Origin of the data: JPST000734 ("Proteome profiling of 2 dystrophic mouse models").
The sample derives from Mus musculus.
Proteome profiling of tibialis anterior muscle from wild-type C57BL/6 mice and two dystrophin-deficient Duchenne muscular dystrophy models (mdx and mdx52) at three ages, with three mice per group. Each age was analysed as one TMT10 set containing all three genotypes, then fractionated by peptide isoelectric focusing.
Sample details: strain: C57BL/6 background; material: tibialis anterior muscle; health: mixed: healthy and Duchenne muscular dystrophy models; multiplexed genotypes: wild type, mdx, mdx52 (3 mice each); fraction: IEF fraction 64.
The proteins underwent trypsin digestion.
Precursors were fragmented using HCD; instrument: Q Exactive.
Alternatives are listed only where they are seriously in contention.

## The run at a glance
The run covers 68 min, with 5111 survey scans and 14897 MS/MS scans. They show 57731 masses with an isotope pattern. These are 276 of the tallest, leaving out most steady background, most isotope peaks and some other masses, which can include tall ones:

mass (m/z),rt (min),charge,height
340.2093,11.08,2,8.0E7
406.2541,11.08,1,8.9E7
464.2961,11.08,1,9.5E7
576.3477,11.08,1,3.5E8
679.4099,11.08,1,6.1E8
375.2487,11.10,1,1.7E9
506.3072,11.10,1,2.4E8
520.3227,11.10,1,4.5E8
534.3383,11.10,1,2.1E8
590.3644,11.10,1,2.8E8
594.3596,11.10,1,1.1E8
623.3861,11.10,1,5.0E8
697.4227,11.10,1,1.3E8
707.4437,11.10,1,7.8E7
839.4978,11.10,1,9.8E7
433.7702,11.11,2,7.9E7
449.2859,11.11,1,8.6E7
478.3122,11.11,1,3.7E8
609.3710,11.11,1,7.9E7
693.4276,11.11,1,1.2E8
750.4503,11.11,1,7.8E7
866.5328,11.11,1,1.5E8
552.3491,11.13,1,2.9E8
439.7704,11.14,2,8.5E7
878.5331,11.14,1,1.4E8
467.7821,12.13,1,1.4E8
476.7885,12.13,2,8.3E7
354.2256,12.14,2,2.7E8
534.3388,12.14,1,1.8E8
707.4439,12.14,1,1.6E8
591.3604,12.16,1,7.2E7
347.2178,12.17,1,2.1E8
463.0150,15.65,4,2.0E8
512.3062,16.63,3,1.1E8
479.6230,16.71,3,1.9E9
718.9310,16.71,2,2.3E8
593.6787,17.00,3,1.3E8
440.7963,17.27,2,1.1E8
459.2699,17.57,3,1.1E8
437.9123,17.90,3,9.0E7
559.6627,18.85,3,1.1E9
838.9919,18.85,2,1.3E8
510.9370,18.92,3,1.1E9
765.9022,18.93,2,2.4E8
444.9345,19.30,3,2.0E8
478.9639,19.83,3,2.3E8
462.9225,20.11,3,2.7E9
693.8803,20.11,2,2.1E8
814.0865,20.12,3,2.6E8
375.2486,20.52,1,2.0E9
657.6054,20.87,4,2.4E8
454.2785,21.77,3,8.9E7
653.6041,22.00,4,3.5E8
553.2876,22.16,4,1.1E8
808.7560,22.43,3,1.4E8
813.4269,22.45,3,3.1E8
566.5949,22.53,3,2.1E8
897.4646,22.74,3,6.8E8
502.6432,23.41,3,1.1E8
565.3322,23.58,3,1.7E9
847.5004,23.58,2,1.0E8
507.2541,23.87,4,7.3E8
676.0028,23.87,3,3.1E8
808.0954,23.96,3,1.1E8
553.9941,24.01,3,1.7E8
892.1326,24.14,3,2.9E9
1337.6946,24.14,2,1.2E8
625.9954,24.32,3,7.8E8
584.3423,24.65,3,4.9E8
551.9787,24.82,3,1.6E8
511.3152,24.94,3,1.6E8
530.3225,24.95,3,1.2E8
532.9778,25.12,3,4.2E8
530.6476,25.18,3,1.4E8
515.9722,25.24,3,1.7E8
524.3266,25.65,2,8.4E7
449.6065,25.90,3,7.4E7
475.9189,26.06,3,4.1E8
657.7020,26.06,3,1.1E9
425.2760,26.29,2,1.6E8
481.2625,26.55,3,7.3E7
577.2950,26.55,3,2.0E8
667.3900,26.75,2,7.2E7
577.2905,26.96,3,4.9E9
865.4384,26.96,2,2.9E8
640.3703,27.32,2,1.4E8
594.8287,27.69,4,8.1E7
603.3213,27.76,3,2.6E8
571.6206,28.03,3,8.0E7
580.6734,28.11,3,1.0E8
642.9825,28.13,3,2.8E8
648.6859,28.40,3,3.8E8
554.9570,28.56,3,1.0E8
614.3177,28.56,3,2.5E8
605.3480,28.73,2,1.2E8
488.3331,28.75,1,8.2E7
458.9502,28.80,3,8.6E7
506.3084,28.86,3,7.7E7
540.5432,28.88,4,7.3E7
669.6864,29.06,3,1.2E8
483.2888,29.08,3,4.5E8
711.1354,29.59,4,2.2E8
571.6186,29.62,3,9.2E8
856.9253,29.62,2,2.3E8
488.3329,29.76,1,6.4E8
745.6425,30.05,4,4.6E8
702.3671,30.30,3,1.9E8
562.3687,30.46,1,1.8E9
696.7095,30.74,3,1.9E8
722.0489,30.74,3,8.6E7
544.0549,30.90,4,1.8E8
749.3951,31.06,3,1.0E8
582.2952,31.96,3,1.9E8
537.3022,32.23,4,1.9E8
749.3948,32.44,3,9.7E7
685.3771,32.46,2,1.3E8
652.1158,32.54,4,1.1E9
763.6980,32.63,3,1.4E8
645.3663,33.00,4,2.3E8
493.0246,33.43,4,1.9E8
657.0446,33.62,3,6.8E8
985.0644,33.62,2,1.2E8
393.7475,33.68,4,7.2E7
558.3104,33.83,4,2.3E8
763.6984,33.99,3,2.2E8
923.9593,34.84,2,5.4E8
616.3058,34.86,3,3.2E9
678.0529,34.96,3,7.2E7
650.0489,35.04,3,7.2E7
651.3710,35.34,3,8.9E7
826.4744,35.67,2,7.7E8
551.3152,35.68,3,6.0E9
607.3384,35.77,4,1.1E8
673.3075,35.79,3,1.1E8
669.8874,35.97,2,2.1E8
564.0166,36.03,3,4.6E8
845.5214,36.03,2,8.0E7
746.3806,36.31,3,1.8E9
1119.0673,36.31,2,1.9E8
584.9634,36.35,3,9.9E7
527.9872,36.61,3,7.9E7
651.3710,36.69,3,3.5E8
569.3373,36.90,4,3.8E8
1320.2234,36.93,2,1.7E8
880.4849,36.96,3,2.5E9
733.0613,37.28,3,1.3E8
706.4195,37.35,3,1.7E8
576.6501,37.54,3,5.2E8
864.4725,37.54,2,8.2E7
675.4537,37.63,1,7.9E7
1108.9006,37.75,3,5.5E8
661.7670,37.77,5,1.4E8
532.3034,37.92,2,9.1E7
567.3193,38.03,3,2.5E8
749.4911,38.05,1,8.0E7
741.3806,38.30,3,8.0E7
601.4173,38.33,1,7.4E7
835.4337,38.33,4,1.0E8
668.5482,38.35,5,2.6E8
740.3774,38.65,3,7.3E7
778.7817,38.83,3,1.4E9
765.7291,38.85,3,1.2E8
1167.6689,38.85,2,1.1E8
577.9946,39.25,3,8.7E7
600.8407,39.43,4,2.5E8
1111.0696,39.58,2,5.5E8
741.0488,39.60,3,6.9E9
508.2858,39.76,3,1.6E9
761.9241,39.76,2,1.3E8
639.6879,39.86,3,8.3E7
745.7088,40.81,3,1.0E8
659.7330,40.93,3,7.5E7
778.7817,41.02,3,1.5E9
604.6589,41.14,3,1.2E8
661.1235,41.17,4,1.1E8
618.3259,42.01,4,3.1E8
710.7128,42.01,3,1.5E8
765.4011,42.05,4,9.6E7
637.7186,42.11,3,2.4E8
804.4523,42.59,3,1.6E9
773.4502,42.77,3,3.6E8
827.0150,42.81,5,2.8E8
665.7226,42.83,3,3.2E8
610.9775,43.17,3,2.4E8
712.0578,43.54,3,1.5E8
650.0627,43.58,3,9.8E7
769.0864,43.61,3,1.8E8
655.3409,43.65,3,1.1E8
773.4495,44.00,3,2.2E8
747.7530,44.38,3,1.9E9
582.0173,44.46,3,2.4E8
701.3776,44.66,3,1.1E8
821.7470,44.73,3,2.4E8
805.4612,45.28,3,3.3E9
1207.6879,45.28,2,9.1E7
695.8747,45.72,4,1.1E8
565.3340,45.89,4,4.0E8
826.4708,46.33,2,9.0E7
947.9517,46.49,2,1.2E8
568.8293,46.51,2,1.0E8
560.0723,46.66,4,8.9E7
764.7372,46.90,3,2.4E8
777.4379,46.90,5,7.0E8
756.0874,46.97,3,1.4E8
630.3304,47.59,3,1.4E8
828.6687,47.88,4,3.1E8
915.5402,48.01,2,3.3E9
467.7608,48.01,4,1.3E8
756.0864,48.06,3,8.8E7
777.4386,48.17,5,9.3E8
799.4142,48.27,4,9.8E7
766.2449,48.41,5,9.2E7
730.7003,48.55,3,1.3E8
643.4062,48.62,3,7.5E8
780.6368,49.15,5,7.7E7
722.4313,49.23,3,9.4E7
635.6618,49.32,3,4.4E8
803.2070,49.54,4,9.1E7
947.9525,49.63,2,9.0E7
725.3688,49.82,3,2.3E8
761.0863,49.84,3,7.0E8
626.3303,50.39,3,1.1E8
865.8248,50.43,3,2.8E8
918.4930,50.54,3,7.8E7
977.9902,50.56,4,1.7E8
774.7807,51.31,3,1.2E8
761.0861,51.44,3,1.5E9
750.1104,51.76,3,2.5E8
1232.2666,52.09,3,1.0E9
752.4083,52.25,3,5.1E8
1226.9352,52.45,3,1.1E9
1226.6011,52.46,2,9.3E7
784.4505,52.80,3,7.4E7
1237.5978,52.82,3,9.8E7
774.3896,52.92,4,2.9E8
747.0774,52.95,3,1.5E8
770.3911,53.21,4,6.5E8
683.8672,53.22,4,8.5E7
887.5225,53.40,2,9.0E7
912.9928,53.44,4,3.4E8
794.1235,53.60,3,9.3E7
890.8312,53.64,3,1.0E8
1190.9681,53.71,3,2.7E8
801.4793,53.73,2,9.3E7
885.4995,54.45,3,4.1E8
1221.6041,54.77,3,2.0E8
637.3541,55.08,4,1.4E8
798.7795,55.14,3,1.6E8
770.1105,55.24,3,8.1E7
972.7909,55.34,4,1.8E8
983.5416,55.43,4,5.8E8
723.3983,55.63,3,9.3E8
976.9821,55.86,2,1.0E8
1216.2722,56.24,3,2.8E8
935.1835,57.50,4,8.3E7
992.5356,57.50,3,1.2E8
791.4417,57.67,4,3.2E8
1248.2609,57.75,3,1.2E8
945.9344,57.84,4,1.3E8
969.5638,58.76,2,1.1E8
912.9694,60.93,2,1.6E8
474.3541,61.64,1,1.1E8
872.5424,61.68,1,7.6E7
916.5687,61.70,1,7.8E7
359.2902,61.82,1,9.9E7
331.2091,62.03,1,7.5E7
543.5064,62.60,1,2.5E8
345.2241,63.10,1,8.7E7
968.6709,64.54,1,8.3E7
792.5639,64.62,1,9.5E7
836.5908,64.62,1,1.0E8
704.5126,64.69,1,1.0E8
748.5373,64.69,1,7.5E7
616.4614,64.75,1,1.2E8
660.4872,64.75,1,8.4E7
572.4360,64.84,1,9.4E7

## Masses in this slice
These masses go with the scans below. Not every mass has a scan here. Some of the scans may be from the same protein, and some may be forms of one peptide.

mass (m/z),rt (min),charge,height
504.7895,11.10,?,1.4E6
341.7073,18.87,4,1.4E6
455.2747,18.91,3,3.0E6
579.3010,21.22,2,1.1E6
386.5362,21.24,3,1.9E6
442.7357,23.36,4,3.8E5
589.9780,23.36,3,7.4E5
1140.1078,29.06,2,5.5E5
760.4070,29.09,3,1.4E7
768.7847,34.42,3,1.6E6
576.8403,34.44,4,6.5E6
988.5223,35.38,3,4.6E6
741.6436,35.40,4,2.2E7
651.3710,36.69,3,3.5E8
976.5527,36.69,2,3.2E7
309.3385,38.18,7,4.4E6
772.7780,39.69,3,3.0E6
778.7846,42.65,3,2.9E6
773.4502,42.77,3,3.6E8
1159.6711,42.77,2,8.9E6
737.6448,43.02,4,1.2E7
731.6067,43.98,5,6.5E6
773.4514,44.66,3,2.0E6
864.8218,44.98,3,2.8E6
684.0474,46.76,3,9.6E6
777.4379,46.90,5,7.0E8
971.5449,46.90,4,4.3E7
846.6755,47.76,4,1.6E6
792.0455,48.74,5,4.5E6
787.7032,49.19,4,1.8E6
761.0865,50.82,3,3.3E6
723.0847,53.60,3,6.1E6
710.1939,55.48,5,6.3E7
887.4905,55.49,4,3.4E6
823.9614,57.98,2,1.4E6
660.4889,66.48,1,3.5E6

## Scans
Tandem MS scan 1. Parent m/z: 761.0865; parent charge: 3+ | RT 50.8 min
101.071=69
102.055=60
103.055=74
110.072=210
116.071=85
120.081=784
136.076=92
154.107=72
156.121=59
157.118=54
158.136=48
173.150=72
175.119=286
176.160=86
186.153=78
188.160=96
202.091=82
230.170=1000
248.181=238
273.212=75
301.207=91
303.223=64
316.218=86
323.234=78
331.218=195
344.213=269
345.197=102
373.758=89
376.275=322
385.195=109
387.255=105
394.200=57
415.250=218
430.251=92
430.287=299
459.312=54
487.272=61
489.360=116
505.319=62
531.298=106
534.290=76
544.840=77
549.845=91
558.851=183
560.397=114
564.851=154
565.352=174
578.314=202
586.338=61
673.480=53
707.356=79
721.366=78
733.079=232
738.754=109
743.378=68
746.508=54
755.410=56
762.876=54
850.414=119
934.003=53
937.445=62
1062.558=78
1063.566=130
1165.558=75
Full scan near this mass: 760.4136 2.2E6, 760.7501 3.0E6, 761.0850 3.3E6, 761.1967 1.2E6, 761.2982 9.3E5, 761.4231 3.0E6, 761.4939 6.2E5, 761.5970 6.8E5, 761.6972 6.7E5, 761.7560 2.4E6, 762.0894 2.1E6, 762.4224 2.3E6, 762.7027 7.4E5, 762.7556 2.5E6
Interpretation: none found

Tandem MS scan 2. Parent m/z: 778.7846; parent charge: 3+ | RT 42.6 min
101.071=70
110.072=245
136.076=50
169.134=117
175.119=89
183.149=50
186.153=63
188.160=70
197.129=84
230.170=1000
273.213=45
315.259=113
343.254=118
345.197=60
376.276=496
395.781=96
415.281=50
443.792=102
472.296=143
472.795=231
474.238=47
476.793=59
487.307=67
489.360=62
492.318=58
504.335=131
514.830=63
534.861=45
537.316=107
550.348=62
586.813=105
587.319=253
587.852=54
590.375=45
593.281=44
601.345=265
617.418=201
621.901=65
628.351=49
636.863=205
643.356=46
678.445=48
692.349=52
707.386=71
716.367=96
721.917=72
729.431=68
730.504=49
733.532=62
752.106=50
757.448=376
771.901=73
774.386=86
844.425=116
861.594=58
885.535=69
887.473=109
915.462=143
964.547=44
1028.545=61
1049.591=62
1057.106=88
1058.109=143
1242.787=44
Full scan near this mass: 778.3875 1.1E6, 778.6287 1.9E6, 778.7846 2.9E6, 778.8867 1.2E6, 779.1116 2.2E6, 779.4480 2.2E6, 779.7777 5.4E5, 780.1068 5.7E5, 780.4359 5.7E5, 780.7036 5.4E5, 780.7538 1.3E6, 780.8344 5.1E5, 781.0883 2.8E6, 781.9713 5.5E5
Interpretation: (+229.16)-IEDEQALGM(+15.99)QLQK(+229.16)K(+229.16), 99%
Peak assignments: 101.071: imm(Q); 230.170: intact tag; 315.259: a1; 343.254: b1; 376.276: y1; 472.296: b2; 587.319: b3; 716.367: b4; 733.532: y2; 757.448: prec-64^3+; 844.425: b5; 861.594: y3; 887.473: a6; 915.462: b6; 1028.545: b7; 1242.787: y7-64

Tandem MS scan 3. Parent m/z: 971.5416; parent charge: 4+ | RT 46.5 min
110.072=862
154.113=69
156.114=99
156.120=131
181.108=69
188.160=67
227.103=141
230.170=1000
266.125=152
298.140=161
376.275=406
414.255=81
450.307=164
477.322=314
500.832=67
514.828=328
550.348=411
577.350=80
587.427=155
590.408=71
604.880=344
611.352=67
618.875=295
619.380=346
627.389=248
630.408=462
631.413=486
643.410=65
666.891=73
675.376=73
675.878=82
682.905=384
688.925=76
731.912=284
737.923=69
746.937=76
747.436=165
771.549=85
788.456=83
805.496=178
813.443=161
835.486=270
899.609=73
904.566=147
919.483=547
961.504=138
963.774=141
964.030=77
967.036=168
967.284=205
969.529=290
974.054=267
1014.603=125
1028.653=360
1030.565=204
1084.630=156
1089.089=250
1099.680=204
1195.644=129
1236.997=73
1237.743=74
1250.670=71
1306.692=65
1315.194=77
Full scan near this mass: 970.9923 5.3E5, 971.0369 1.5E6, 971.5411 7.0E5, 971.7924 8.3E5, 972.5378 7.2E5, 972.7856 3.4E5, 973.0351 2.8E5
Interpretation: (+229.16)-K(+229.16)ALQEAHQQTLDDLQAEEDK(+229.16)VNTLTK(+229.16), 99%
Peak assignments: 110.072: imm(H); 230.170: intact tag; 266.125: internal HQ; 376.275: y1; 450.307: b4^2+; 477.322: y2; 514.828: b5^2+; 550.348: b6^2+; 587.427: b1; 590.408: y3; 618.875: b7^2+; 619.380: b7^2+ isotope; 631.413: y7^2+; 682.905: b8^2+; 688.925: y8^2+; 737.923: b9-18^2+; 746.937: b9^2+; 771.549: b3; 805.496: y5; 899.609: b4; 904.566: y6; 967.036: prec-18^4+; 967.284: prec-17^4+; 974.054: y13^2+; 1028.653: b5; 1089.089: y15^2+; 1099.680: b6; 1315.194: y19-18^2+

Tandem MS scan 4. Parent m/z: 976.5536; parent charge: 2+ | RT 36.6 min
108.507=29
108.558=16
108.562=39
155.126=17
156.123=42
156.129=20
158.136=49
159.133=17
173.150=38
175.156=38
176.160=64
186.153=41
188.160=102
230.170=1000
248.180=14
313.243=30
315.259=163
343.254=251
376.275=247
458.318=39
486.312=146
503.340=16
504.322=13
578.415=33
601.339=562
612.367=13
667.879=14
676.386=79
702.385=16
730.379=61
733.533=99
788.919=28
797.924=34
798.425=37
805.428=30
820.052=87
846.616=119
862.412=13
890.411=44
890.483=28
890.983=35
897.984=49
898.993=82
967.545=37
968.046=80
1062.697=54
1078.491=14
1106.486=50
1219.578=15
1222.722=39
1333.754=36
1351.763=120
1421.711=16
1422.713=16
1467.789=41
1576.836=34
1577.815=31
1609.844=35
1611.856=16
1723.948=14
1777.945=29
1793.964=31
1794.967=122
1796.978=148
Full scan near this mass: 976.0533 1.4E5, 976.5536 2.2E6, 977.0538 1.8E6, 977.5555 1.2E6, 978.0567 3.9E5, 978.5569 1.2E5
Interpretation: (+229.16)-LE(+14.02)DEC(+57.02)SELK(+229.16)K(+229.16), 90%
Peak assignments: 230.170: intact tag; 315.259: a1; 343.254: b1; 376.275: y1; 458.318: a2; 486.312: b2; 601.339: b3; 676.386: y7^2+; 702.385: a4; 730.379: b4; 733.533: y2; 788.919: b9^2+; 805.428: y9^2+; 846.616: y3; 862.412: a5; 890.411: b5; 967.545: prec-18^2+; 968.046: prec-17^2+; 1062.697: y5; 1078.491: a7; 1106.486: b7; 1219.578: b8; 1222.722: y6; 1333.754: y7-18; 1351.763: y7; 1576.836: b9; 1609.844: y9

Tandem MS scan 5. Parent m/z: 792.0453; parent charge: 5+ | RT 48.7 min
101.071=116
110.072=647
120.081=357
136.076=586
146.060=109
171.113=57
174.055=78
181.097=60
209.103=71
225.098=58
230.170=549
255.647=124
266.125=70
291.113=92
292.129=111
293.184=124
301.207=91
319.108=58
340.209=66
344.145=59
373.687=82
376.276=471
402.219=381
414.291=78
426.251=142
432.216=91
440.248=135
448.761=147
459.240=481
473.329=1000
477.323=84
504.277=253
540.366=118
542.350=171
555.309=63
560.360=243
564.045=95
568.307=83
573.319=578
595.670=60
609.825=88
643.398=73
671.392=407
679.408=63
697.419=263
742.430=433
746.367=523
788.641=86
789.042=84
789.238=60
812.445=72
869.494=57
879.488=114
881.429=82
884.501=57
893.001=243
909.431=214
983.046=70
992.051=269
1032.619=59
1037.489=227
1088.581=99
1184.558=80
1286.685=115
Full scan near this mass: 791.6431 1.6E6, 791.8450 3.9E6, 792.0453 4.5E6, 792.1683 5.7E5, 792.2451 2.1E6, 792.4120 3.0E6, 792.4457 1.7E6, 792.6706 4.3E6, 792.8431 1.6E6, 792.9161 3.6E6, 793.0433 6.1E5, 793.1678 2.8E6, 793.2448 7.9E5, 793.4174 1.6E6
Interpretation: (+229.16)-ALQEAHQQTLDDLQAEEDK(+229.16)VNTLTK(+229.16)AK(+229.16) picked at isotope +2, 80%; else (+229.16)-ALQEAHQQTLDDLQAEEDK(+229.16)VN(+0.98)TLTK(+229.16)AK(+229.16) picked at isotope +1, 5%
The extra dalton could be deamidation or an isotope peak.
Peak assignments for the leading candidate: 101.071: imm(Q); 110.072: imm(H); 230.170: intact tag; 301.207: b1; 344.145: internal LDD; 376.276: y1; 414.291: b2; 440.248: b6^2+; 504.277: b7^2+; 542.350: b3; 564.045: y9^3+; 568.307: b8^2+; 609.825: b9-18^2+; 643.398: a4; 671.392: b4; 742.430: b5; 879.488: b6

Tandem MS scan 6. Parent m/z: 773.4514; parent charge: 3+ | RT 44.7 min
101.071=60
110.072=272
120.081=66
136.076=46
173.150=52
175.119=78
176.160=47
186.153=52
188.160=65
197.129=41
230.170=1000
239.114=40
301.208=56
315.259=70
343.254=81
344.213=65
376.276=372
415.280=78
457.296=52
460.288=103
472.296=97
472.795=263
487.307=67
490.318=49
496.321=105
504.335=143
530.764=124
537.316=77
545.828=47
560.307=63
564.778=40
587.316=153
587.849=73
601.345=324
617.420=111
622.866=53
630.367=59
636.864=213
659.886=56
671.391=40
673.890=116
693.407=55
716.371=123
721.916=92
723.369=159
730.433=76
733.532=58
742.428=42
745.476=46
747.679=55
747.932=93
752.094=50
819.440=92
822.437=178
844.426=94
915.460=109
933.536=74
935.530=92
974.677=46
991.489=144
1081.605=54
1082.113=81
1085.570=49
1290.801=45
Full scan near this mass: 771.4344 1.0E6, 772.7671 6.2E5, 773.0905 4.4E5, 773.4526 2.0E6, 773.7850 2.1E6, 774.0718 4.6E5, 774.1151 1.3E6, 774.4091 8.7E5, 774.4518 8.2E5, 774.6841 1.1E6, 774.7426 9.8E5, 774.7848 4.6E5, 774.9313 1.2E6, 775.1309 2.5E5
Against scan 2, this peptide measures about 16.00 Da lighter. Shared peaks include scan 2's b1, b2, b4, b5, b6, y1 and y2.
Interpretation: (+229.16)-IEDEQALGMQLQK(+229.16)K(+229.16), 99%
Peak assignments: 101.071: imm(Q); 230.170: intact tag; 315.259: a1; 343.254: b1; 376.276: y1; 472.296: b2; 716.371: b4; 733.532: y2; 844.426: b5; 915.460: b6; 974.677: y4; 1085.570: b8; 1290.801: y7

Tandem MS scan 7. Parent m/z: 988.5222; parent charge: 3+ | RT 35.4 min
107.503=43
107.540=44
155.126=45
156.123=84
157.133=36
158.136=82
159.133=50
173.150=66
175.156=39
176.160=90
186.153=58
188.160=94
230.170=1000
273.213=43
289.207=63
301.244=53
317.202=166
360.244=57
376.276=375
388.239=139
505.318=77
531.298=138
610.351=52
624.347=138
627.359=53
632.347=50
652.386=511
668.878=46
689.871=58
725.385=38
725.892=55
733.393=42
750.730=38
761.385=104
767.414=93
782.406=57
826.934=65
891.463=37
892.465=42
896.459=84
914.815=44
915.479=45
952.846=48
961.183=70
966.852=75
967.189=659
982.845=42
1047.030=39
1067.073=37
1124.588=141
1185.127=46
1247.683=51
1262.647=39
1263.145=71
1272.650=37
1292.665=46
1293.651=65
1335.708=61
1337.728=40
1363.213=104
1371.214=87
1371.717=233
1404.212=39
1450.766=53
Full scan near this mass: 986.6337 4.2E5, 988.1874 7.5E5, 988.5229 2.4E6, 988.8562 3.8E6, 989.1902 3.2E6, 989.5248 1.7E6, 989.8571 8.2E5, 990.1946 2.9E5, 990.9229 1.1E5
Interpretation: (+229.16)-SAE(+14.02)TEK(+229.16)EMANM(+15.99)K(+229.16)EDFEK(+229.16), 85%
Peak assignments: 230.170: intact tag; 289.207: a1; 317.202: b1; 360.244: a2; 376.276: y1; 388.239: b2; 505.318: y2; 531.298: b3; 624.347: b7^2+; 627.359: y6^2+; 632.347: b4; 652.386: y3; 689.871: b8^2+; 725.385: b9^2+; 725.892: b9^2+ isotope; 733.393: a5; 761.385: b5; 767.414: y4; 782.406: b10^2+; 896.459: y5; 967.189: prec-64^3+; 982.845: prec-17^3+; 1247.683: b7

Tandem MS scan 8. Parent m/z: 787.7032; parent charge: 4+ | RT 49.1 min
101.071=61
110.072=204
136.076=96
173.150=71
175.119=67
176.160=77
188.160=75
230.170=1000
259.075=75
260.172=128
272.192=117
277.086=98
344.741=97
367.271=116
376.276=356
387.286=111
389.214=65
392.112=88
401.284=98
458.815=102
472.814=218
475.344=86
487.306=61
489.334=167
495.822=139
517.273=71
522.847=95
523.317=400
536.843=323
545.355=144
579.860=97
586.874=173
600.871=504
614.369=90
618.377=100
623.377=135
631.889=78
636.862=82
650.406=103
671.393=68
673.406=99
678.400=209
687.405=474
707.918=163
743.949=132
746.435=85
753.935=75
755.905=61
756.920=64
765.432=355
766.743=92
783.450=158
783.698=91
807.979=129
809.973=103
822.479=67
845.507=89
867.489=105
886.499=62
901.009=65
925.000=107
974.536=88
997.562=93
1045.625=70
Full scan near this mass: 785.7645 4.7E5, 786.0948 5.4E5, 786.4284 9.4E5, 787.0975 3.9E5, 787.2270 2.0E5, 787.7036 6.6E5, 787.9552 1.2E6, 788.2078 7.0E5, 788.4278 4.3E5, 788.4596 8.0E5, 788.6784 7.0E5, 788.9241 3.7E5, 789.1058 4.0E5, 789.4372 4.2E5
Interpretation: (+229.16)-TK(+229.16)LE(+14.02)QQVDDLEGSLEQEK(+229.16)K(+229.16), 90%
Peak assignments: 101.071: imm(Q); 230.170: intact tag; 344.741: b2^2+; 367.271: y2^2+; 376.276: y1; 401.284: b3^2+; 472.814: b4^2+; 487.306: y4-17^2+; 495.822: y4^2+; 536.843: b5^2+; 600.871: b6^2+; 650.406: b7^2+; 707.918: b8^2+; 756.920: b9-17^2+; 765.432: b9^2+; 783.450: prec-17^4+; 783.698: prec-17^4+ isotope; 809.973: y10^2+; 867.489: y11^2+; 886.499: b11^2+; 925.000: y12^2+; 974.536: y13^2+

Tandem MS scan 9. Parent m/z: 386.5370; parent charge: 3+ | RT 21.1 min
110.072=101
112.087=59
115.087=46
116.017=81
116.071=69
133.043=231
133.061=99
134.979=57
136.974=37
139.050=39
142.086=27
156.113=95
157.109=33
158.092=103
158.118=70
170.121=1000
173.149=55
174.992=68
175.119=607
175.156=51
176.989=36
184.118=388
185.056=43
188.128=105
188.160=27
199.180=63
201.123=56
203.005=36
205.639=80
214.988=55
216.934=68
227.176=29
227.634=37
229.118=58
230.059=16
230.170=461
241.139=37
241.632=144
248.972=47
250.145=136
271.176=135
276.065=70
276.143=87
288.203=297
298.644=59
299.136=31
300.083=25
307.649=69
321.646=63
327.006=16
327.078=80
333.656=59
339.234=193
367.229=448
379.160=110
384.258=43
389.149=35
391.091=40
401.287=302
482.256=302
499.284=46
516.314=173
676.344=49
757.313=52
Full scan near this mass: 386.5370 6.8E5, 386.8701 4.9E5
Interpretation: (+229.16)-HDC(+57.02)DLLR, 99%
Peak assignments: 110.072: imm(H); 112.087: imm(R-17); 133.043: imm(C(cam)); 157.109: y1-18; 158.092: y1-17; 175.119: y1; 184.118: b1^2+; 199.180: internal LL-28; 201.123: internal DL-28; 227.176: internal LL; 229.118: internal DL; 230.170: intact tag; 241.632: b2^2+; 250.145: y4-17^2+; 271.176: y2-17; 276.065: internal DC(+57.02); 288.203: y2; 321.646: b3^2+; 339.234: a1; 367.229: b1; 379.160: b4^2+; 384.258: y3-17; 389.149: internal C(+57.02)DL; 391.091: internal DC(+57.02)D; 401.287: y3; 482.256: b2; 499.284: y4-17; 516.314: y4; 676.344: y5; 757.313: b4

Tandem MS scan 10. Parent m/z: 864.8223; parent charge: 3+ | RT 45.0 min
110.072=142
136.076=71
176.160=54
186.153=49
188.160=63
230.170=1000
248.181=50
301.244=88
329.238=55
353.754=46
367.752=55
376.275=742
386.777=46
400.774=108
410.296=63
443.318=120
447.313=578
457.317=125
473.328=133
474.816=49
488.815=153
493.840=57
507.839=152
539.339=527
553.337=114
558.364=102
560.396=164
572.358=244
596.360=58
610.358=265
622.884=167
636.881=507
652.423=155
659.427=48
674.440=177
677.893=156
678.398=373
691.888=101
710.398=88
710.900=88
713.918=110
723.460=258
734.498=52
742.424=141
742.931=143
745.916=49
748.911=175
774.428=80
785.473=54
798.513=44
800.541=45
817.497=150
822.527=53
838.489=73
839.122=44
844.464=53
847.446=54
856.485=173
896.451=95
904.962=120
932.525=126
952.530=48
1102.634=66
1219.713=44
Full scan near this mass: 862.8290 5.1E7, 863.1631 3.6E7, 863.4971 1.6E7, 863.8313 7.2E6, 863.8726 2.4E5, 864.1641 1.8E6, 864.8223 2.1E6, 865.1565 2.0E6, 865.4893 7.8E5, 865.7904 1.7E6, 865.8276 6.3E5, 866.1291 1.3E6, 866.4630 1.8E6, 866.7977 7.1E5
Interpretation: (+229.16)-VK(+229.16)NLTEEM(+15.99)AGLDE(+14.02)NIAK(+229.16), 85%
Peak assignments: 230.170: intact tag; 301.244: a1; 329.238: b1; 376.275: y1; 400.774: b3^2+; 447.313: y2; 457.317: b4^2+; 507.839: b5^2+; 560.396: y3; 572.358: b6^2+; 636.881: b7^2+; 674.440: y4; 710.398: b8^2+; 710.900: b8^2+ isotope; 745.916: b9^2+; 774.428: b10^2+; 800.541: b3; 817.497: y5; 932.525: y6; 1102.634: y8

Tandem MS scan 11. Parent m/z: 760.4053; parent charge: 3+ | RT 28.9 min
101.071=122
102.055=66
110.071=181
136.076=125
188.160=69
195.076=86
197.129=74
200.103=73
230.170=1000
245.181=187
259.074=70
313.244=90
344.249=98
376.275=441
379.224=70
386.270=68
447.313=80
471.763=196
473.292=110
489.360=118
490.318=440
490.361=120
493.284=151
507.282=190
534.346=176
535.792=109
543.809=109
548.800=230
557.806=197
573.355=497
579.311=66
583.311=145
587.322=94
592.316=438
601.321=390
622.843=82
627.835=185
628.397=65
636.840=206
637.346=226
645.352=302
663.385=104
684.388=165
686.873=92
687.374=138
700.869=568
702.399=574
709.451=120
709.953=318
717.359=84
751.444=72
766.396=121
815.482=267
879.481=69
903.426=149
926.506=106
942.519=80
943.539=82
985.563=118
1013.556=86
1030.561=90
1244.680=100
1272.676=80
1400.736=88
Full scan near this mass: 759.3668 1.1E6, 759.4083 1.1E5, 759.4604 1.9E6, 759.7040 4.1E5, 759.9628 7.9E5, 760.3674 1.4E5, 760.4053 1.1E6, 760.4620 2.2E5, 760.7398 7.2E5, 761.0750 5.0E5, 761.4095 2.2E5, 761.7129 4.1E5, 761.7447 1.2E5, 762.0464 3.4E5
Interpretation: (+229.16)-RLEEAGGATSAQIEM(+15.99)NK(+229.16), 99%
Peak assignments: 101.071: imm(Q); 102.055: imm(E); 200.103: internal AQ; 230.170: intact tag; 376.275: y1; 379.224: b4^2+; 386.270: b1; 471.763: b7^2+; 473.292: y2-17; 490.318: y2; 507.282: b8^2+; 548.800: b9-18^2+; 557.806: b9^2+; 573.355: y3-64; 583.311: y8^2+; 592.316: b10-18^2+; 601.321: b10^2+; 627.835: b11-18^2+; 628.397: b3; 636.840: b11^2+; 637.346: b11^2+ isotope; 700.869: b12^2+; 702.399: y4-64; 717.359: y12-18^2+; 766.396: y4; 815.482: y5-64; 879.481: y5; 942.519: b7; 943.539: y6-64; 985.563: a8; 1013.556: b8; 1244.680: a11; 1272.676: b11; 1400.736: b12

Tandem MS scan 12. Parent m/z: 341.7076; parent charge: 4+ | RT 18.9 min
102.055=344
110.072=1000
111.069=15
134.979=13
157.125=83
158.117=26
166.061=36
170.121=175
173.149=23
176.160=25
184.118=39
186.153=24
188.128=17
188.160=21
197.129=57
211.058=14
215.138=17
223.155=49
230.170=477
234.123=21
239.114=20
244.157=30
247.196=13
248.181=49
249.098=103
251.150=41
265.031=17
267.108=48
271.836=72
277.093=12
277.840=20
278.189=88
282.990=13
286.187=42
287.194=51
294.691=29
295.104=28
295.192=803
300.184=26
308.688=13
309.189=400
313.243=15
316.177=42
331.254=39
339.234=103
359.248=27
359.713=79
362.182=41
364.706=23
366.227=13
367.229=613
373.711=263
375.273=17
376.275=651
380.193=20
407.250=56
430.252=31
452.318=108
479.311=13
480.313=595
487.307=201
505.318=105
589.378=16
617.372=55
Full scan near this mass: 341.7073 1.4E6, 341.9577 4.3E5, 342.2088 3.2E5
Interpretation: (+229.16)-HIHELEK(+229.16), 98%
Peak assignments: 102.055: imm(E); 110.072: imm(H); 184.118: b1^2+; 223.155: internal IH-28; 230.170: intact tag; 239.114: internal HE-28; 244.157: y2-18^2+; 249.098: internal HE-18; 251.150: internal IH; 267.108: internal HE; 300.184: b3-18^2+; 309.189: b3^2+; 339.234: a1; 359.248: y1-17; 362.182: internal IHE-18; 364.706: b4-18^2+; 367.229: b1; 373.711: b4^2+; 376.275: y1; 380.193: internal IHE; 430.252: b5^2+; 452.318: a2; 480.313: b2; 487.307: y2-18; 505.318: y2; 589.378: a3; 617.372: b3

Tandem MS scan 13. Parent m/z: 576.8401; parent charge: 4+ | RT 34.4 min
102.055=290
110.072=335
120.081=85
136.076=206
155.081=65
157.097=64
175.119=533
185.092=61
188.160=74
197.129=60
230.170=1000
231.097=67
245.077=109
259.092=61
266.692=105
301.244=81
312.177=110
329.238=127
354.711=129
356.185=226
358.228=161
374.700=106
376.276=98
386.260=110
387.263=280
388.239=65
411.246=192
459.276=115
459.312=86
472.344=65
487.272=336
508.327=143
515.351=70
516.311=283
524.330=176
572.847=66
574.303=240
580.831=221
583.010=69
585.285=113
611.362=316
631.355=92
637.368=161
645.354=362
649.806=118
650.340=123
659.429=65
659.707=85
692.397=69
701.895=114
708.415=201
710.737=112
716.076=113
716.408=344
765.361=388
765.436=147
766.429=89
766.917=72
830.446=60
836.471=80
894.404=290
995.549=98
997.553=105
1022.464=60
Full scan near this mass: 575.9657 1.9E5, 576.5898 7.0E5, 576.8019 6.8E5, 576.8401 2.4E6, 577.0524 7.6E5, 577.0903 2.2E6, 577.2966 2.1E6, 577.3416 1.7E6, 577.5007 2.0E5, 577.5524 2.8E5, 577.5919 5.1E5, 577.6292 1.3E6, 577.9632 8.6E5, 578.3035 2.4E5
Interpretation: (+229.16)-VTEK(+229.16)DEEIEQIK(+229.16)R, 99%
Peak assignments: 102.055: imm(E); 175.119: y1; 230.170: intact tag; 266.692: y2^2+; 301.244: a1; 329.238: b1; 387.263: y4^2+; 508.327: y6^2+; 515.351: y2-17; 516.311: b5^2+; 572.847: y7^2+; 580.831: b6^2+; 637.368: y8^2+; 645.354: b7^2+; 701.895: b8^2+; 830.446: b10^2+
Probable second peptide in the scan: (+229.16)-QEYDEAGPSIVHR, 3+, precursor 577.30. Ions: 312.177: y2; 411.246: y3; 487.272: b2; 524.330: y4; 611.362: y5; 708.415: y6; 765.361: b4; 765.436: y7; 836.471: y8; 894.404: b5; 1022.464: b7

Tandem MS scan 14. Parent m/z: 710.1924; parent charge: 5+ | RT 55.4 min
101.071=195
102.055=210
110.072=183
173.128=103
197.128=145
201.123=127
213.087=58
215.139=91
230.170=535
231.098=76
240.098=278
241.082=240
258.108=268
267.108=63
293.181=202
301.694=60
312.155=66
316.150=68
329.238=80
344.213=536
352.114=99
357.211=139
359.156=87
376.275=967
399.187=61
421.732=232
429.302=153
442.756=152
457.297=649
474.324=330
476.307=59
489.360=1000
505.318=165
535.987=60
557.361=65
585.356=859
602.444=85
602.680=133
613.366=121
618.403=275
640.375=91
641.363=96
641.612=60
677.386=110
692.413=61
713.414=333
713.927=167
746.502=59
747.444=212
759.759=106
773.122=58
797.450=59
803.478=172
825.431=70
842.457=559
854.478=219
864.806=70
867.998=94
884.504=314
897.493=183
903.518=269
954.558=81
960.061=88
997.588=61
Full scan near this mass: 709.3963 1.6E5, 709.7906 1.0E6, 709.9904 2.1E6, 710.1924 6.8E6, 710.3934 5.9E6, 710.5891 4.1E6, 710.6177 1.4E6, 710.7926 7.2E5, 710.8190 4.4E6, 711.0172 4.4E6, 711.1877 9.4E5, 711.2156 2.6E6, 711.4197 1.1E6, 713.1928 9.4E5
Interpretation: (+229.16)-NLQQEISDLTEQIAEGGK(+229.16)HIHELEK(+229.16), 99%
Peak assignments: 101.071: imm(Q); 102.055: imm(E); 110.072: imm(H); 173.128: internal IS-28; 197.128: internal LT-18; 201.123: internal IS; 213.087: internal TE-18; 215.139: internal LT; 230.170: intact tag; 231.098: internal TE; 240.098: internal QE-18; 258.108: internal QE; 267.108: internal HE; 316.150: internal ISD; 344.213: b1; 359.156: internal TEQ; 376.275: y1; 429.302: a2; 442.756: y5^2+; 457.297: b2; 505.318: y2; 535.987: y10^3+; 557.361: a3; 585.356: b3; 602.680: y12^3+; 618.403: y3; 640.375: y13^3+; 713.414: b4; 747.444: y4; 759.759: y16^3+; 797.450: y17^3+; 803.478: y10^2+; 825.431: b5-17; 842.457: b5; 864.806: y19^3+; 867.998: y11^2+; 884.504: y5; 903.518: y12^2+; 960.061: y13^2+; 997.588: y6

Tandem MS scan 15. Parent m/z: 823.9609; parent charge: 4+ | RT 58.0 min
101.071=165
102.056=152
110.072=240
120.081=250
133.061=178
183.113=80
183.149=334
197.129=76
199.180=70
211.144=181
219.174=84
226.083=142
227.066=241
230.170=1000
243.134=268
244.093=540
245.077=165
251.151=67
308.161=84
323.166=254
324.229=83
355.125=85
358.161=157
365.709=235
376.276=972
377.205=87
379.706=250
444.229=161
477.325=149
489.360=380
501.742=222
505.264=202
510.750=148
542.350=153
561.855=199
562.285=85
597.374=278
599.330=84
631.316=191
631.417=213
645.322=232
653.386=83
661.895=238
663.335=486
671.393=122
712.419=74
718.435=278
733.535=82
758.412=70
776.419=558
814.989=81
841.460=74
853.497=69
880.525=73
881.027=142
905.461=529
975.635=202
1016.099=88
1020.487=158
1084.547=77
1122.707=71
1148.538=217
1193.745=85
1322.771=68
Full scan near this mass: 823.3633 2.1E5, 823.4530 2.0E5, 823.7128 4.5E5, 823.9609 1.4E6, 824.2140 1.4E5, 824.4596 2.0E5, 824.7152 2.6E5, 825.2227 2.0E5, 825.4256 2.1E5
Interpretation: (+229.16)-M(+15.99)QGTLEDQIISANPLLEAFGNAK(+229.16)TVR picked at isotope +2, 70%
Peak assignments: 101.071: imm(Q); 102.056: imm(E); 120.081: imm(F); 230.170: intact tag; 324.229: internal PLL; 358.161: internal LED; 377.205: b1; 505.264: b2; 562.285: b3; 645.322: b4-18; 663.335: b4; 712.419: b5-64; 758.412: b5-18; 776.419: b5; 841.460: b6-64; 905.461: b6; 1020.487: b7; 1084.547: b8-64; 1148.538: b8

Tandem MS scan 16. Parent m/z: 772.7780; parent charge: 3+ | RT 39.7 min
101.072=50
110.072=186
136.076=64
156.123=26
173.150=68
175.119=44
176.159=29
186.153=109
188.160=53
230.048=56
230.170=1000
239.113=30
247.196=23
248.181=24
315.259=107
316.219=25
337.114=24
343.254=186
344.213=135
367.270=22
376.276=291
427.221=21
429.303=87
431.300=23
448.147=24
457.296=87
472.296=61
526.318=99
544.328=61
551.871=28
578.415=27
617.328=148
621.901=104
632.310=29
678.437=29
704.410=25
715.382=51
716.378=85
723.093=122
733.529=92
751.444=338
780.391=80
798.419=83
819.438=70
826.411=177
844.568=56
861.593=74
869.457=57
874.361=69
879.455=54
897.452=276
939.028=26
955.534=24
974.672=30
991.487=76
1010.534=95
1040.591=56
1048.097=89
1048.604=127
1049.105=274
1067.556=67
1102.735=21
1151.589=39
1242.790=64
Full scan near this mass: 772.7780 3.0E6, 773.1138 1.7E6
Relative to scan 2, this peptide measures about 18.02 Da lighter. Recurring here: that scan's b1, b2, y1, y2 and y3. Moved by the same mass: scan 2's b5 to 826.411, b6 to 897.452, b7 to 1010.534.
Interpretation: (+229.16)-IED(-18.01)EQALGM(+15.99)QLQK(+229.16)K(+229.16), 65%; else (+229.16)-IEDE(-18.01)QALGM(+15.99)QLQK(+229.16)K(+229.16), 10%
The fragments leave the site open.
Peak assignments for the leading candidate: 101.072: imm(Q); 230.170: intact tag; 315.259: a1; 343.254: b1; 367.270: y2^2+; 376.276: y1; 431.300: y3^2+; 472.296: b2; 551.871: y5^2+; 733.529: y2; 751.444: prec-64^3+; 798.419: a5; 826.411: b5; 844.568: y3-17; 861.593: y3; 869.457: a6; 897.452: b6; 974.672: y4; 1010.534: b7; 1067.556: b8; 1102.735: y5; 1242.790: y7-64

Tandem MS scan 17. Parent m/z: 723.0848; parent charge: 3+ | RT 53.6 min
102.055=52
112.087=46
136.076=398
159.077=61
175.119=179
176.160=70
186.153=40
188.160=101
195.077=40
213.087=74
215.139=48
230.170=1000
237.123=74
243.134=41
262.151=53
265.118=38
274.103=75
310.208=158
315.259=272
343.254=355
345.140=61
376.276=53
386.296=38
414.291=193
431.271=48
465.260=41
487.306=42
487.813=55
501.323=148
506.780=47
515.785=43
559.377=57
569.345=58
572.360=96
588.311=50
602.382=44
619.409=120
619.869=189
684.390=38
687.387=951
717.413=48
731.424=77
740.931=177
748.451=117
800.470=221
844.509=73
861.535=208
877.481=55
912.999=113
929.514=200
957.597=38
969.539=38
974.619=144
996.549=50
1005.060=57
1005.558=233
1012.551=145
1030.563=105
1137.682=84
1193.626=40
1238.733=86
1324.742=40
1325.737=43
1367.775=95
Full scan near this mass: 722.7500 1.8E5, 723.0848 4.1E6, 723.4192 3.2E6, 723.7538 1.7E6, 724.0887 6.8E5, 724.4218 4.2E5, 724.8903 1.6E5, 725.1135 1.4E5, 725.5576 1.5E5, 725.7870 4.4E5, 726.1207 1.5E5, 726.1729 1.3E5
Interpretation: (+229.16)-LASADIETYLLEK(+229.16)SR, 99%
Peak assignments: 102.055: imm(E); 112.087: imm(R-17); 136.076: imm(Y); 159.077: internal AS; 175.119: y1; 215.139: internal IE-28; 230.170: intact tag; 237.123: internal TY-28; 243.134: internal IE; 262.151: y2; 265.118: internal TY; 274.103: internal SAD; 310.208: y3^2+; 315.259: a1; 343.254: b1; 345.140: internal ASAD; 386.296: a2; 414.291: b2; 431.271: y5^2+; 487.306: internal EK(+229.16); 487.813: y6^2+; 501.323: b3; 569.345: y7^2+; 572.360: b4; 602.382: y3-17; 619.409: y3; 619.869: y8^2+; 684.390: y9^2+; 687.387: b5; 717.413: prec-17^3+; 731.424: y4-17; 740.931: y10^2+; 748.451: y4; 800.470: b6; 844.509: y5-17; 861.535: y5; 877.481: y13^2+; 912.999: y14^2+; 929.514: b7; 957.597: y6-17; 974.619: y6; 1012.551: b8-18; 1030.563: b8; 1137.682: y7; 1193.626: b9; 1238.733: y8; 1367.775: y9

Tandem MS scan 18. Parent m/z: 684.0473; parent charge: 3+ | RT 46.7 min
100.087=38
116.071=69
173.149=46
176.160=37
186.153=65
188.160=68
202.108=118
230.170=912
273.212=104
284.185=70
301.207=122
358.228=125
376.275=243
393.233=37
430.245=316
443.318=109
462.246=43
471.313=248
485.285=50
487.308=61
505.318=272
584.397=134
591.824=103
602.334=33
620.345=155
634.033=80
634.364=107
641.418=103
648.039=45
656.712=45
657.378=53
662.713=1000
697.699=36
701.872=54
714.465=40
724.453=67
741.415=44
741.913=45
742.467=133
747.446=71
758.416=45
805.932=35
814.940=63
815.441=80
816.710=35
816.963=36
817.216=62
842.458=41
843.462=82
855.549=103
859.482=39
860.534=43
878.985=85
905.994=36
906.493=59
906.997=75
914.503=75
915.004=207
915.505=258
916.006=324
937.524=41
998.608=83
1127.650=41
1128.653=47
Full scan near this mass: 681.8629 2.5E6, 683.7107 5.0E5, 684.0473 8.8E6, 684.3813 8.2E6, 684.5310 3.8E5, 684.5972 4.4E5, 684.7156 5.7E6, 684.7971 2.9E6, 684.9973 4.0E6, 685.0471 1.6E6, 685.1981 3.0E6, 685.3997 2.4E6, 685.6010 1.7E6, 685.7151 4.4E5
Interpretation: (+229.16)-AGLLGTLE(+14.02)EM(+15.99)RDEK(+229.16), 85%; else (+229.16)-AGLLGTLEE(+14.02)M(+15.99)RDEK(+229.16), 5%
The fragments leave the site open.
Peak assignments for the leading candidate: 230.170: intact tag; 273.212: a1; 301.207: b1; 358.228: b2; 376.275: y1; 430.245: y5-64^2+; 443.318: a3; 462.246: y5^2+; 471.313: b3; 487.308: y2-18; 505.318: y2; 584.397: b4; 602.334: y3-18; 620.345: y3; 641.418: b5; 662.713: prec-64^3+; 724.453: b6-18; 742.467: b6; 855.549: b7; 859.482: y5-64; 998.608: b8; 1127.650: b9; 1128.653: b9 isotope

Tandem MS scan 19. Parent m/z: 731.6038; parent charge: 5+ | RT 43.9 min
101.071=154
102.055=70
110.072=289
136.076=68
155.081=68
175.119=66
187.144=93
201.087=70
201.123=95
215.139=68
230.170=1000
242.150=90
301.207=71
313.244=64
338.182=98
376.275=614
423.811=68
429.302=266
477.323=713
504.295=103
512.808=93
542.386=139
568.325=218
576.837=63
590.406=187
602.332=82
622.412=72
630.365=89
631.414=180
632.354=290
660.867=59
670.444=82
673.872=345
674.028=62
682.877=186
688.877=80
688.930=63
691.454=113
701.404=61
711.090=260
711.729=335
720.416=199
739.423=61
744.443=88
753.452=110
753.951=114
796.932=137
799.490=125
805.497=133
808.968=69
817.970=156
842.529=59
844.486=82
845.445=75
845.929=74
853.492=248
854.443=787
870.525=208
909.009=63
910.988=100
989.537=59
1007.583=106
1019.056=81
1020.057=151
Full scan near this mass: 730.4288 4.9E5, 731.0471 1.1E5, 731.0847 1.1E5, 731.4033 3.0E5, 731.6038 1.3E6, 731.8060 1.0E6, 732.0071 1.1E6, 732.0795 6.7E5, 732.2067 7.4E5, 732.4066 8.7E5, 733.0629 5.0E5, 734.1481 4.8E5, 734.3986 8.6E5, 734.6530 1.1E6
Against scan 3, this peptide measures about 229.15 Da lighter. Shared peaks include scan 3's y1, y2, y3, y5, y7^2+ and y8^2+. Shifted by that mass, divided by the ion's charge: that scan's b3 to 542.386, b4 to 670.444, b5 to 799.490, b6 to 870.525, b7^2+ to 504.295.
Interpretation: K(+229.16)ALQEAHQQTLDDLQAEEDK(+229.16)VNTLTK(+229.16), 95%
Peak assignments: 101.071: imm(Q); 102.055: imm(E); 110.072: imm(H); 187.144: internal TL-28; 201.087: internal EA; 215.139: internal TL; 230.170: intact tag; 242.150: internal LQ; 376.275: y1; 429.302: b2; 477.323: y2; 504.295: b7^2+; 542.386: b3; 568.325: b8^2+; 590.406: y3; 602.332: internal EDK(+229.16); 622.412: y7-18^2+; 631.414: y7^2+; 632.354: b9^2+; 670.444: b4; 673.872: b10-18^2+; 674.028: b16^3+; 682.877: b10^2+; 688.930: y8^2+; 691.454: y4; 701.404: internal EDK(+229.16)V; 739.423: b11^2+; 744.443: y9-18^2+; 753.452: y9^2+; 753.951: y9^2+ isotope; 796.932: b12^2+; 799.490: b5; 805.497: y5; 808.968: y10-18^2+; 817.970: y10^2+; 842.529: a6; 844.486: y11-18^2+; 845.445: b13-18^2+; 845.929: b13-17^2+; 853.492: y11^2+; 854.443: b13^2+; 870.525: b6; 909.009: y12-17^2+; 910.988: b14^2+; 1007.583: b7

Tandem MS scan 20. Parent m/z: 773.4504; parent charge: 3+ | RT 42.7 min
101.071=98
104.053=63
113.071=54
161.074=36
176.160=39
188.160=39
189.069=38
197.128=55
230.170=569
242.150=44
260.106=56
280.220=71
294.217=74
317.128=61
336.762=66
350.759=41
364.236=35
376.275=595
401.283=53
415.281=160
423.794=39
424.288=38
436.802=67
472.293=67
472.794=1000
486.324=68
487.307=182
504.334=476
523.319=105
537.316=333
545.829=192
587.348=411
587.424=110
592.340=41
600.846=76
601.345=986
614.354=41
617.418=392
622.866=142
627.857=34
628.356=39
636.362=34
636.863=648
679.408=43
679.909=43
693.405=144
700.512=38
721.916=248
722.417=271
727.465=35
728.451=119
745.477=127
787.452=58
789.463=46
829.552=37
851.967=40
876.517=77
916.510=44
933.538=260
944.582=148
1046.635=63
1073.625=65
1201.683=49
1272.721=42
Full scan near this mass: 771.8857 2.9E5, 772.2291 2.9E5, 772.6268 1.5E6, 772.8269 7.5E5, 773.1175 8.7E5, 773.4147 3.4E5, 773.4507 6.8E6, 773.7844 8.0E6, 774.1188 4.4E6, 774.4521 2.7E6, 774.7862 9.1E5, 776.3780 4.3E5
Interpretation: (+229.16)-K(+229.16)IEDEQALGMQLQK(+229.16), 99%
Peak assignments: 101.071: imm(Q); 104.053: imm(M); 161.074: internal GM-28; 189.069: internal GM; 230.170: intact tag; 242.150: internal QL; 260.106: internal MQ; 294.217: b1^2+; 317.128: internal GMQ; 350.759: b2^2+; 376.275: y1; 415.281: b3^2+; 472.794: b4^2+; 486.324: y2-18; 487.307: y2-17; 504.334: y2; 537.316: b5^2+; 587.424: b1; 592.340: b6-18^2+; 601.345: b6^2+; 617.418: y3; 627.857: b7-18^2+; 628.356: b7-17^2+; 636.863: b7^2+; 693.405: b8^2+; 700.512: b2; 721.916: b9^2+; 722.417: b9^2+ isotope; 727.465: y4-18; 728.451: y4-17; 745.477: y4; 829.552: b3; 876.517: y5; 916.510: y6-17; 933.538: y6; 944.582: b4; 1073.625: b5; 1201.683: b6; 1272.721: b7

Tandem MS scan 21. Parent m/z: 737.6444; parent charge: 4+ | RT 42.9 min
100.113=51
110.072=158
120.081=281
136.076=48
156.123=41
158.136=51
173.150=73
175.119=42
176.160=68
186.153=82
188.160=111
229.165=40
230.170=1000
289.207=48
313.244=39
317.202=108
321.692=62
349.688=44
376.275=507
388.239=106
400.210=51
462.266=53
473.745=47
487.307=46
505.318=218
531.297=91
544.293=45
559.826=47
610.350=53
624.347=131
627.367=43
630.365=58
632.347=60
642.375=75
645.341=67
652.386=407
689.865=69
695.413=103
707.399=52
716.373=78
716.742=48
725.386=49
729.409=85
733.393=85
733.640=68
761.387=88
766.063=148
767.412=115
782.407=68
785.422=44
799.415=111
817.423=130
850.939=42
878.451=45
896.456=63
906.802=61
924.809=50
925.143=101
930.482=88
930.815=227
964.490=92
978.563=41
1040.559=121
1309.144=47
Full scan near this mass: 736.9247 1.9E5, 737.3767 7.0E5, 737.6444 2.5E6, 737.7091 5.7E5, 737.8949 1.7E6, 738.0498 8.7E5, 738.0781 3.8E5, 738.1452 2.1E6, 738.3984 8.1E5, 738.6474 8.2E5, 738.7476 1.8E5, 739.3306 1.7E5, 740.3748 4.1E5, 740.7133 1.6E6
Compared with scan 7, this peptide measures about 16.00 Da lighter. Shared peaks include scan 7's b9^2+, b10^2+, y1, y2, y3, y4, y5 and y6^2+.
Interpretation: (+229.16)-SAE(+14.02)TEK(+229.16)EMANMK(+229.16)EDFEK(+229.16), 90%
Peak assignments: 120.081: imm(F); 230.170: intact tag; 289.207: a1; 317.202: b1; 376.275: y1; 388.239: b2; 487.307: y2-18; 505.318: y2; 531.297: b3; 559.826: b6^2+; 624.347: b7^2+; 627.367: y6^2+; 632.347: b4; 652.386: y3; 689.865: b8^2+; 725.386: b9^2+; 733.393: prec-17^4+; 733.640: prec-17^4+ isotope; 761.387: b5; 766.063: b14^3+; 767.412: y4; 782.407: b10^2+; 785.422: y9^2+; 850.939: y10^2+; 878.451: y5-18; 896.456: y5

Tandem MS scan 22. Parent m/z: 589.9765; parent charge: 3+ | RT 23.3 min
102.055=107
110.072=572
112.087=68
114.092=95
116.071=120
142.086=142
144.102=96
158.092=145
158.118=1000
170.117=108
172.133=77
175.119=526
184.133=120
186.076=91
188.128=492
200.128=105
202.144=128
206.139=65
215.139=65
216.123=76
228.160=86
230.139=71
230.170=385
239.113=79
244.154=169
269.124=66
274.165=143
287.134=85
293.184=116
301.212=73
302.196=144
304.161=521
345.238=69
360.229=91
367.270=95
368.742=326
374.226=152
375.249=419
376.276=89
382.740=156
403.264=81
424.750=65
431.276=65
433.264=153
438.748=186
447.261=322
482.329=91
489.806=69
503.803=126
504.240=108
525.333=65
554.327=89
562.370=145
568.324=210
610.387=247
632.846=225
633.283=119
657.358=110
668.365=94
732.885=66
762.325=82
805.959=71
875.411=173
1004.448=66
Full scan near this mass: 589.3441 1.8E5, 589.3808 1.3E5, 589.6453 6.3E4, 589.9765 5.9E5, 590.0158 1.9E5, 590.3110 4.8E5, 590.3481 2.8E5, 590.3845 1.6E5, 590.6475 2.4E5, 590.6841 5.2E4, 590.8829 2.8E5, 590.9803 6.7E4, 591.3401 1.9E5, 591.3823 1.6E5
Interpretation: (+229.16)-R(+14.02)VQHELEEAEER, 85%
Peak assignments: 102.055: imm(E); 110.072: imm(H); 112.087: imm(R-17); 158.092: y1-17; 175.119: y1; 230.170: intact tag; 287.134: y2-17; 304.161: y2; 374.226: b4-17^2+; 382.740: b4^2+; 438.748: b5-17^2+; 447.261: b5^2+; 482.329: b2-17; 503.803: b6^2+; 504.240: y4; 568.324: b7^2+; 610.387: b3-17; 632.846: b8^2+; 633.283: y5; 668.365: b9^2+; 732.885: b10^2+; 762.325: y6; 875.411: y7; 1004.448: y8

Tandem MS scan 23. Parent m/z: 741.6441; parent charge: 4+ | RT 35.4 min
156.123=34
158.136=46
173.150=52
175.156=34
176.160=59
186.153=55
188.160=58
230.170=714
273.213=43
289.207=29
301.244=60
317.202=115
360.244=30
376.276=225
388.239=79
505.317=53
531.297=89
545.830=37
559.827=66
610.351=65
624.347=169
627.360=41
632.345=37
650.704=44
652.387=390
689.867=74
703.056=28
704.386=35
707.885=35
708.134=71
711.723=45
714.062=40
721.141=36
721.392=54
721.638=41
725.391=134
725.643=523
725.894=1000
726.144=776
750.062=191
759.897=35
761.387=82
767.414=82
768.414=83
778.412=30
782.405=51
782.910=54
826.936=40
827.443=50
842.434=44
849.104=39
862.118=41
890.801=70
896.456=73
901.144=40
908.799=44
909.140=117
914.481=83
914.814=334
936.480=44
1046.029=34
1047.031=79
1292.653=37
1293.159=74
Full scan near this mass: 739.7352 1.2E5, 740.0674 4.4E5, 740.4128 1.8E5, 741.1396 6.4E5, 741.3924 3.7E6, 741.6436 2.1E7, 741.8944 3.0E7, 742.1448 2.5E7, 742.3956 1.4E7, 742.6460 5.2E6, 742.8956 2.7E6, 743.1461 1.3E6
Same neutral mass as scan 7, at another charge and at about the same time. The peaks in common include scan 7's b9^2+, b10^2+, y1, y2, y3, y4, y5 and y6^2+.
Interpretation: (+229.16)-SAE(+14.02)TEK(+229.16)EMANM(+15.99)K(+229.16)EDFEK(+229.16), 90%
Peak assignments: 230.170: intact tag; 289.207: a1; 317.202: b1; 360.244: a2; 376.276: y1; 388.239: b2; 505.317: y2; 531.297: b3; 559.827: b6^2+; 624.347: b7^2+; 627.360: y6^2+; 632.345: b4; 652.387: y3; 689.867: b8^2+; 725.391: b9^2+; 725.643: prec-64^4+; 725.894: prec-64^4+ isotope; 726.144: prec-64^4+ 2nd isotope; 761.387: b5; 767.414: y4; 782.405: b10^2+; 782.910: b10^2+ isotope; 896.456: y5

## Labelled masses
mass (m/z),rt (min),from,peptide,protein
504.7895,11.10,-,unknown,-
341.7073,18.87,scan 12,(+229.16)-HIHELEK(+229.16),Myh4 (or a close relative)
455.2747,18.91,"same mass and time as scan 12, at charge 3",(+229.16)-HIHELEK(+229.16),Myh4 (or a close relative)
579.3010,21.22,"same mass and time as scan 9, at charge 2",(+229.16)-HDC(+57.02)DLLR,Myh4 (or a close relative)
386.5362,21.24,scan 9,(+229.16)-HDC(+57.02)DLLR,Myh4 (or a close relative)
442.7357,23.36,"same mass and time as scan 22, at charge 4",(+229.16)-R(+14.02)VQHELEEAEER,a variant or close relative of Myh4
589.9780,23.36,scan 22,(+229.16)-R(+14.02)VQHELEEAEER,a variant or close relative of Myh4
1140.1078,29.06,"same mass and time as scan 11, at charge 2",(+229.16)-RLEEAGGATSAQIEM(+15.99)NK(+229.16),Myh4 (or a close relative)
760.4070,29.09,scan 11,(+229.16)-RLEEAGGATSAQIEM(+15.99)NK(+229.16),Myh4 (or a close relative)
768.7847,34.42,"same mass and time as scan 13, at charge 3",(+229.16)-VTEK(+229.16)DEEIEQIK(+229.16)R,a variant or close relative of Myh4
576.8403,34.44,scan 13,(+229.16)-VTEK(+229.16)DEEIEQIK(+229.16)R,a variant or close relative of Myh4
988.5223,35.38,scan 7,(+229.16)-SAE(+14.02)TEK(+229.16)EMANM(+15.99)K(+229.16)EDFEK(+229.16),Myh4
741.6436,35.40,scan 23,(+229.16)-SAE(+14.02)TEK(+229.16)EMANM(+15.99)K(+229.16)EDFEK(+229.16),Myh4
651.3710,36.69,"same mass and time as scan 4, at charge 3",(+229.16)-LE(+14.02)DEC(+57.02)SELK(+229.16)K(+229.16),Myh4 (or a close relative)
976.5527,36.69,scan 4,(+229.16)-LE(+14.02)DEC(+57.02)SELK(+229.16)K(+229.16),Myh4 (or a close relative)
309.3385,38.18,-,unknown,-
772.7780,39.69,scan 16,(+229.16)-IED(-18.01)EQALGM(+15.99)QLQK(+229.16)K(+229.16) (uncertain),"Myh4 (or a close relative), if the peptide is right"
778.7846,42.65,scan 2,(+229.16)-IEDEQALGM(+15.99)QLQK(+229.16)K(+229.16),Myh4 (or a close relative)
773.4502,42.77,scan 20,(+229.16)-K(+229.16)IEDEQALGMQLQK(+229.16),Myh4 (or a close relative)
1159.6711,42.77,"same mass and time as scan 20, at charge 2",(+229.16)-K(+229.16)IEDEQALGMQLQK(+229.16),Myh4 (or a close relative)
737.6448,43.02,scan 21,(+229.16)-SAE(+14.02)TEK(+229.16)EMANMK(+229.16)EDFEK(+229.16),Myh4
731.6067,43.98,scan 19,K(+229.16)ALQEAHQQTLDDLQAEEDK(+229.16)VNTLTK(+229.16),Myh4 (or a close relative)
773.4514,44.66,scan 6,(+229.16)-IEDEQALGMQLQK(+229.16)K(+229.16),Myh4 (or a close relative)
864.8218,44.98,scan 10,(+229.16)-VK(+229.16)NLTEEM(+15.99)AGLDE(+14.02)NIAK(+229.16),Myh4 (or a close relative)
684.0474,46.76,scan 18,(+229.16)-AGLLGTLE(+14.02)EM(+15.99)RDEK(+229.16) (site uncertain),Myh4
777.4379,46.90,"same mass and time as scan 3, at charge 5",(+229.16)-K(+229.16)ALQEAHQQTLDDLQAEEDK(+229.16)VNTLTK(+229.16),Myh4 (or a close relative)
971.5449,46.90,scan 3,(+229.16)-K(+229.16)ALQEAHQQTLDDLQAEEDK(+229.16)VNTLTK(+229.16),Myh4 (or a close relative)
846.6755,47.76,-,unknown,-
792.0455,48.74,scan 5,(+229.16)-ALQEAHQQTLDDLQAEEDK(+229.16)VNTLTK(+229.16)AK(+229.16) picked at isotope +2 (uncertain),Myh4 (or a close relative)
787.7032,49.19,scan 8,(+229.16)-TK(+229.16)LE(+14.02)QQVDDLEGSLEQEK(+229.16)K(+229.16),Myh4 (or a close relative)
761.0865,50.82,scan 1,unknown,-
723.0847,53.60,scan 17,(+229.16)-LASADIETYLLEK(+229.16)SR,Myh4 (or a close relative)
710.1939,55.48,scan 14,(+229.16)-NLQQEISDLTEQIAEGGK(+229.16)HIHELEK(+229.16),Myh4 (or a close relative)
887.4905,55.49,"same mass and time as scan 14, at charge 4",(+229.16)-NLQQEISDLTEQIAEGGK(+229.16)HIHELEK(+229.16),Myh4 (or a close relative)
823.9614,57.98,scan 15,(+229.16)-M(+15.99)QGTLEDQIISANPLLEAFGNAK(+229.16)TVR picked at isotope +2 (uncertain),"Myh4 (or a close relative), if the peptide is right"
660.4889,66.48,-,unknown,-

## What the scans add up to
- Scans 2, 3, 4, 5, 6, 7, 8, 9, 10, 11, 12, 13, 14, 17, 18, 19, 20, 21, 22 and 23: 16 peptides of Myosin-4 (Myh4, Q5SX39) or of its close relatives. Scans 15 and 16 may belong here too.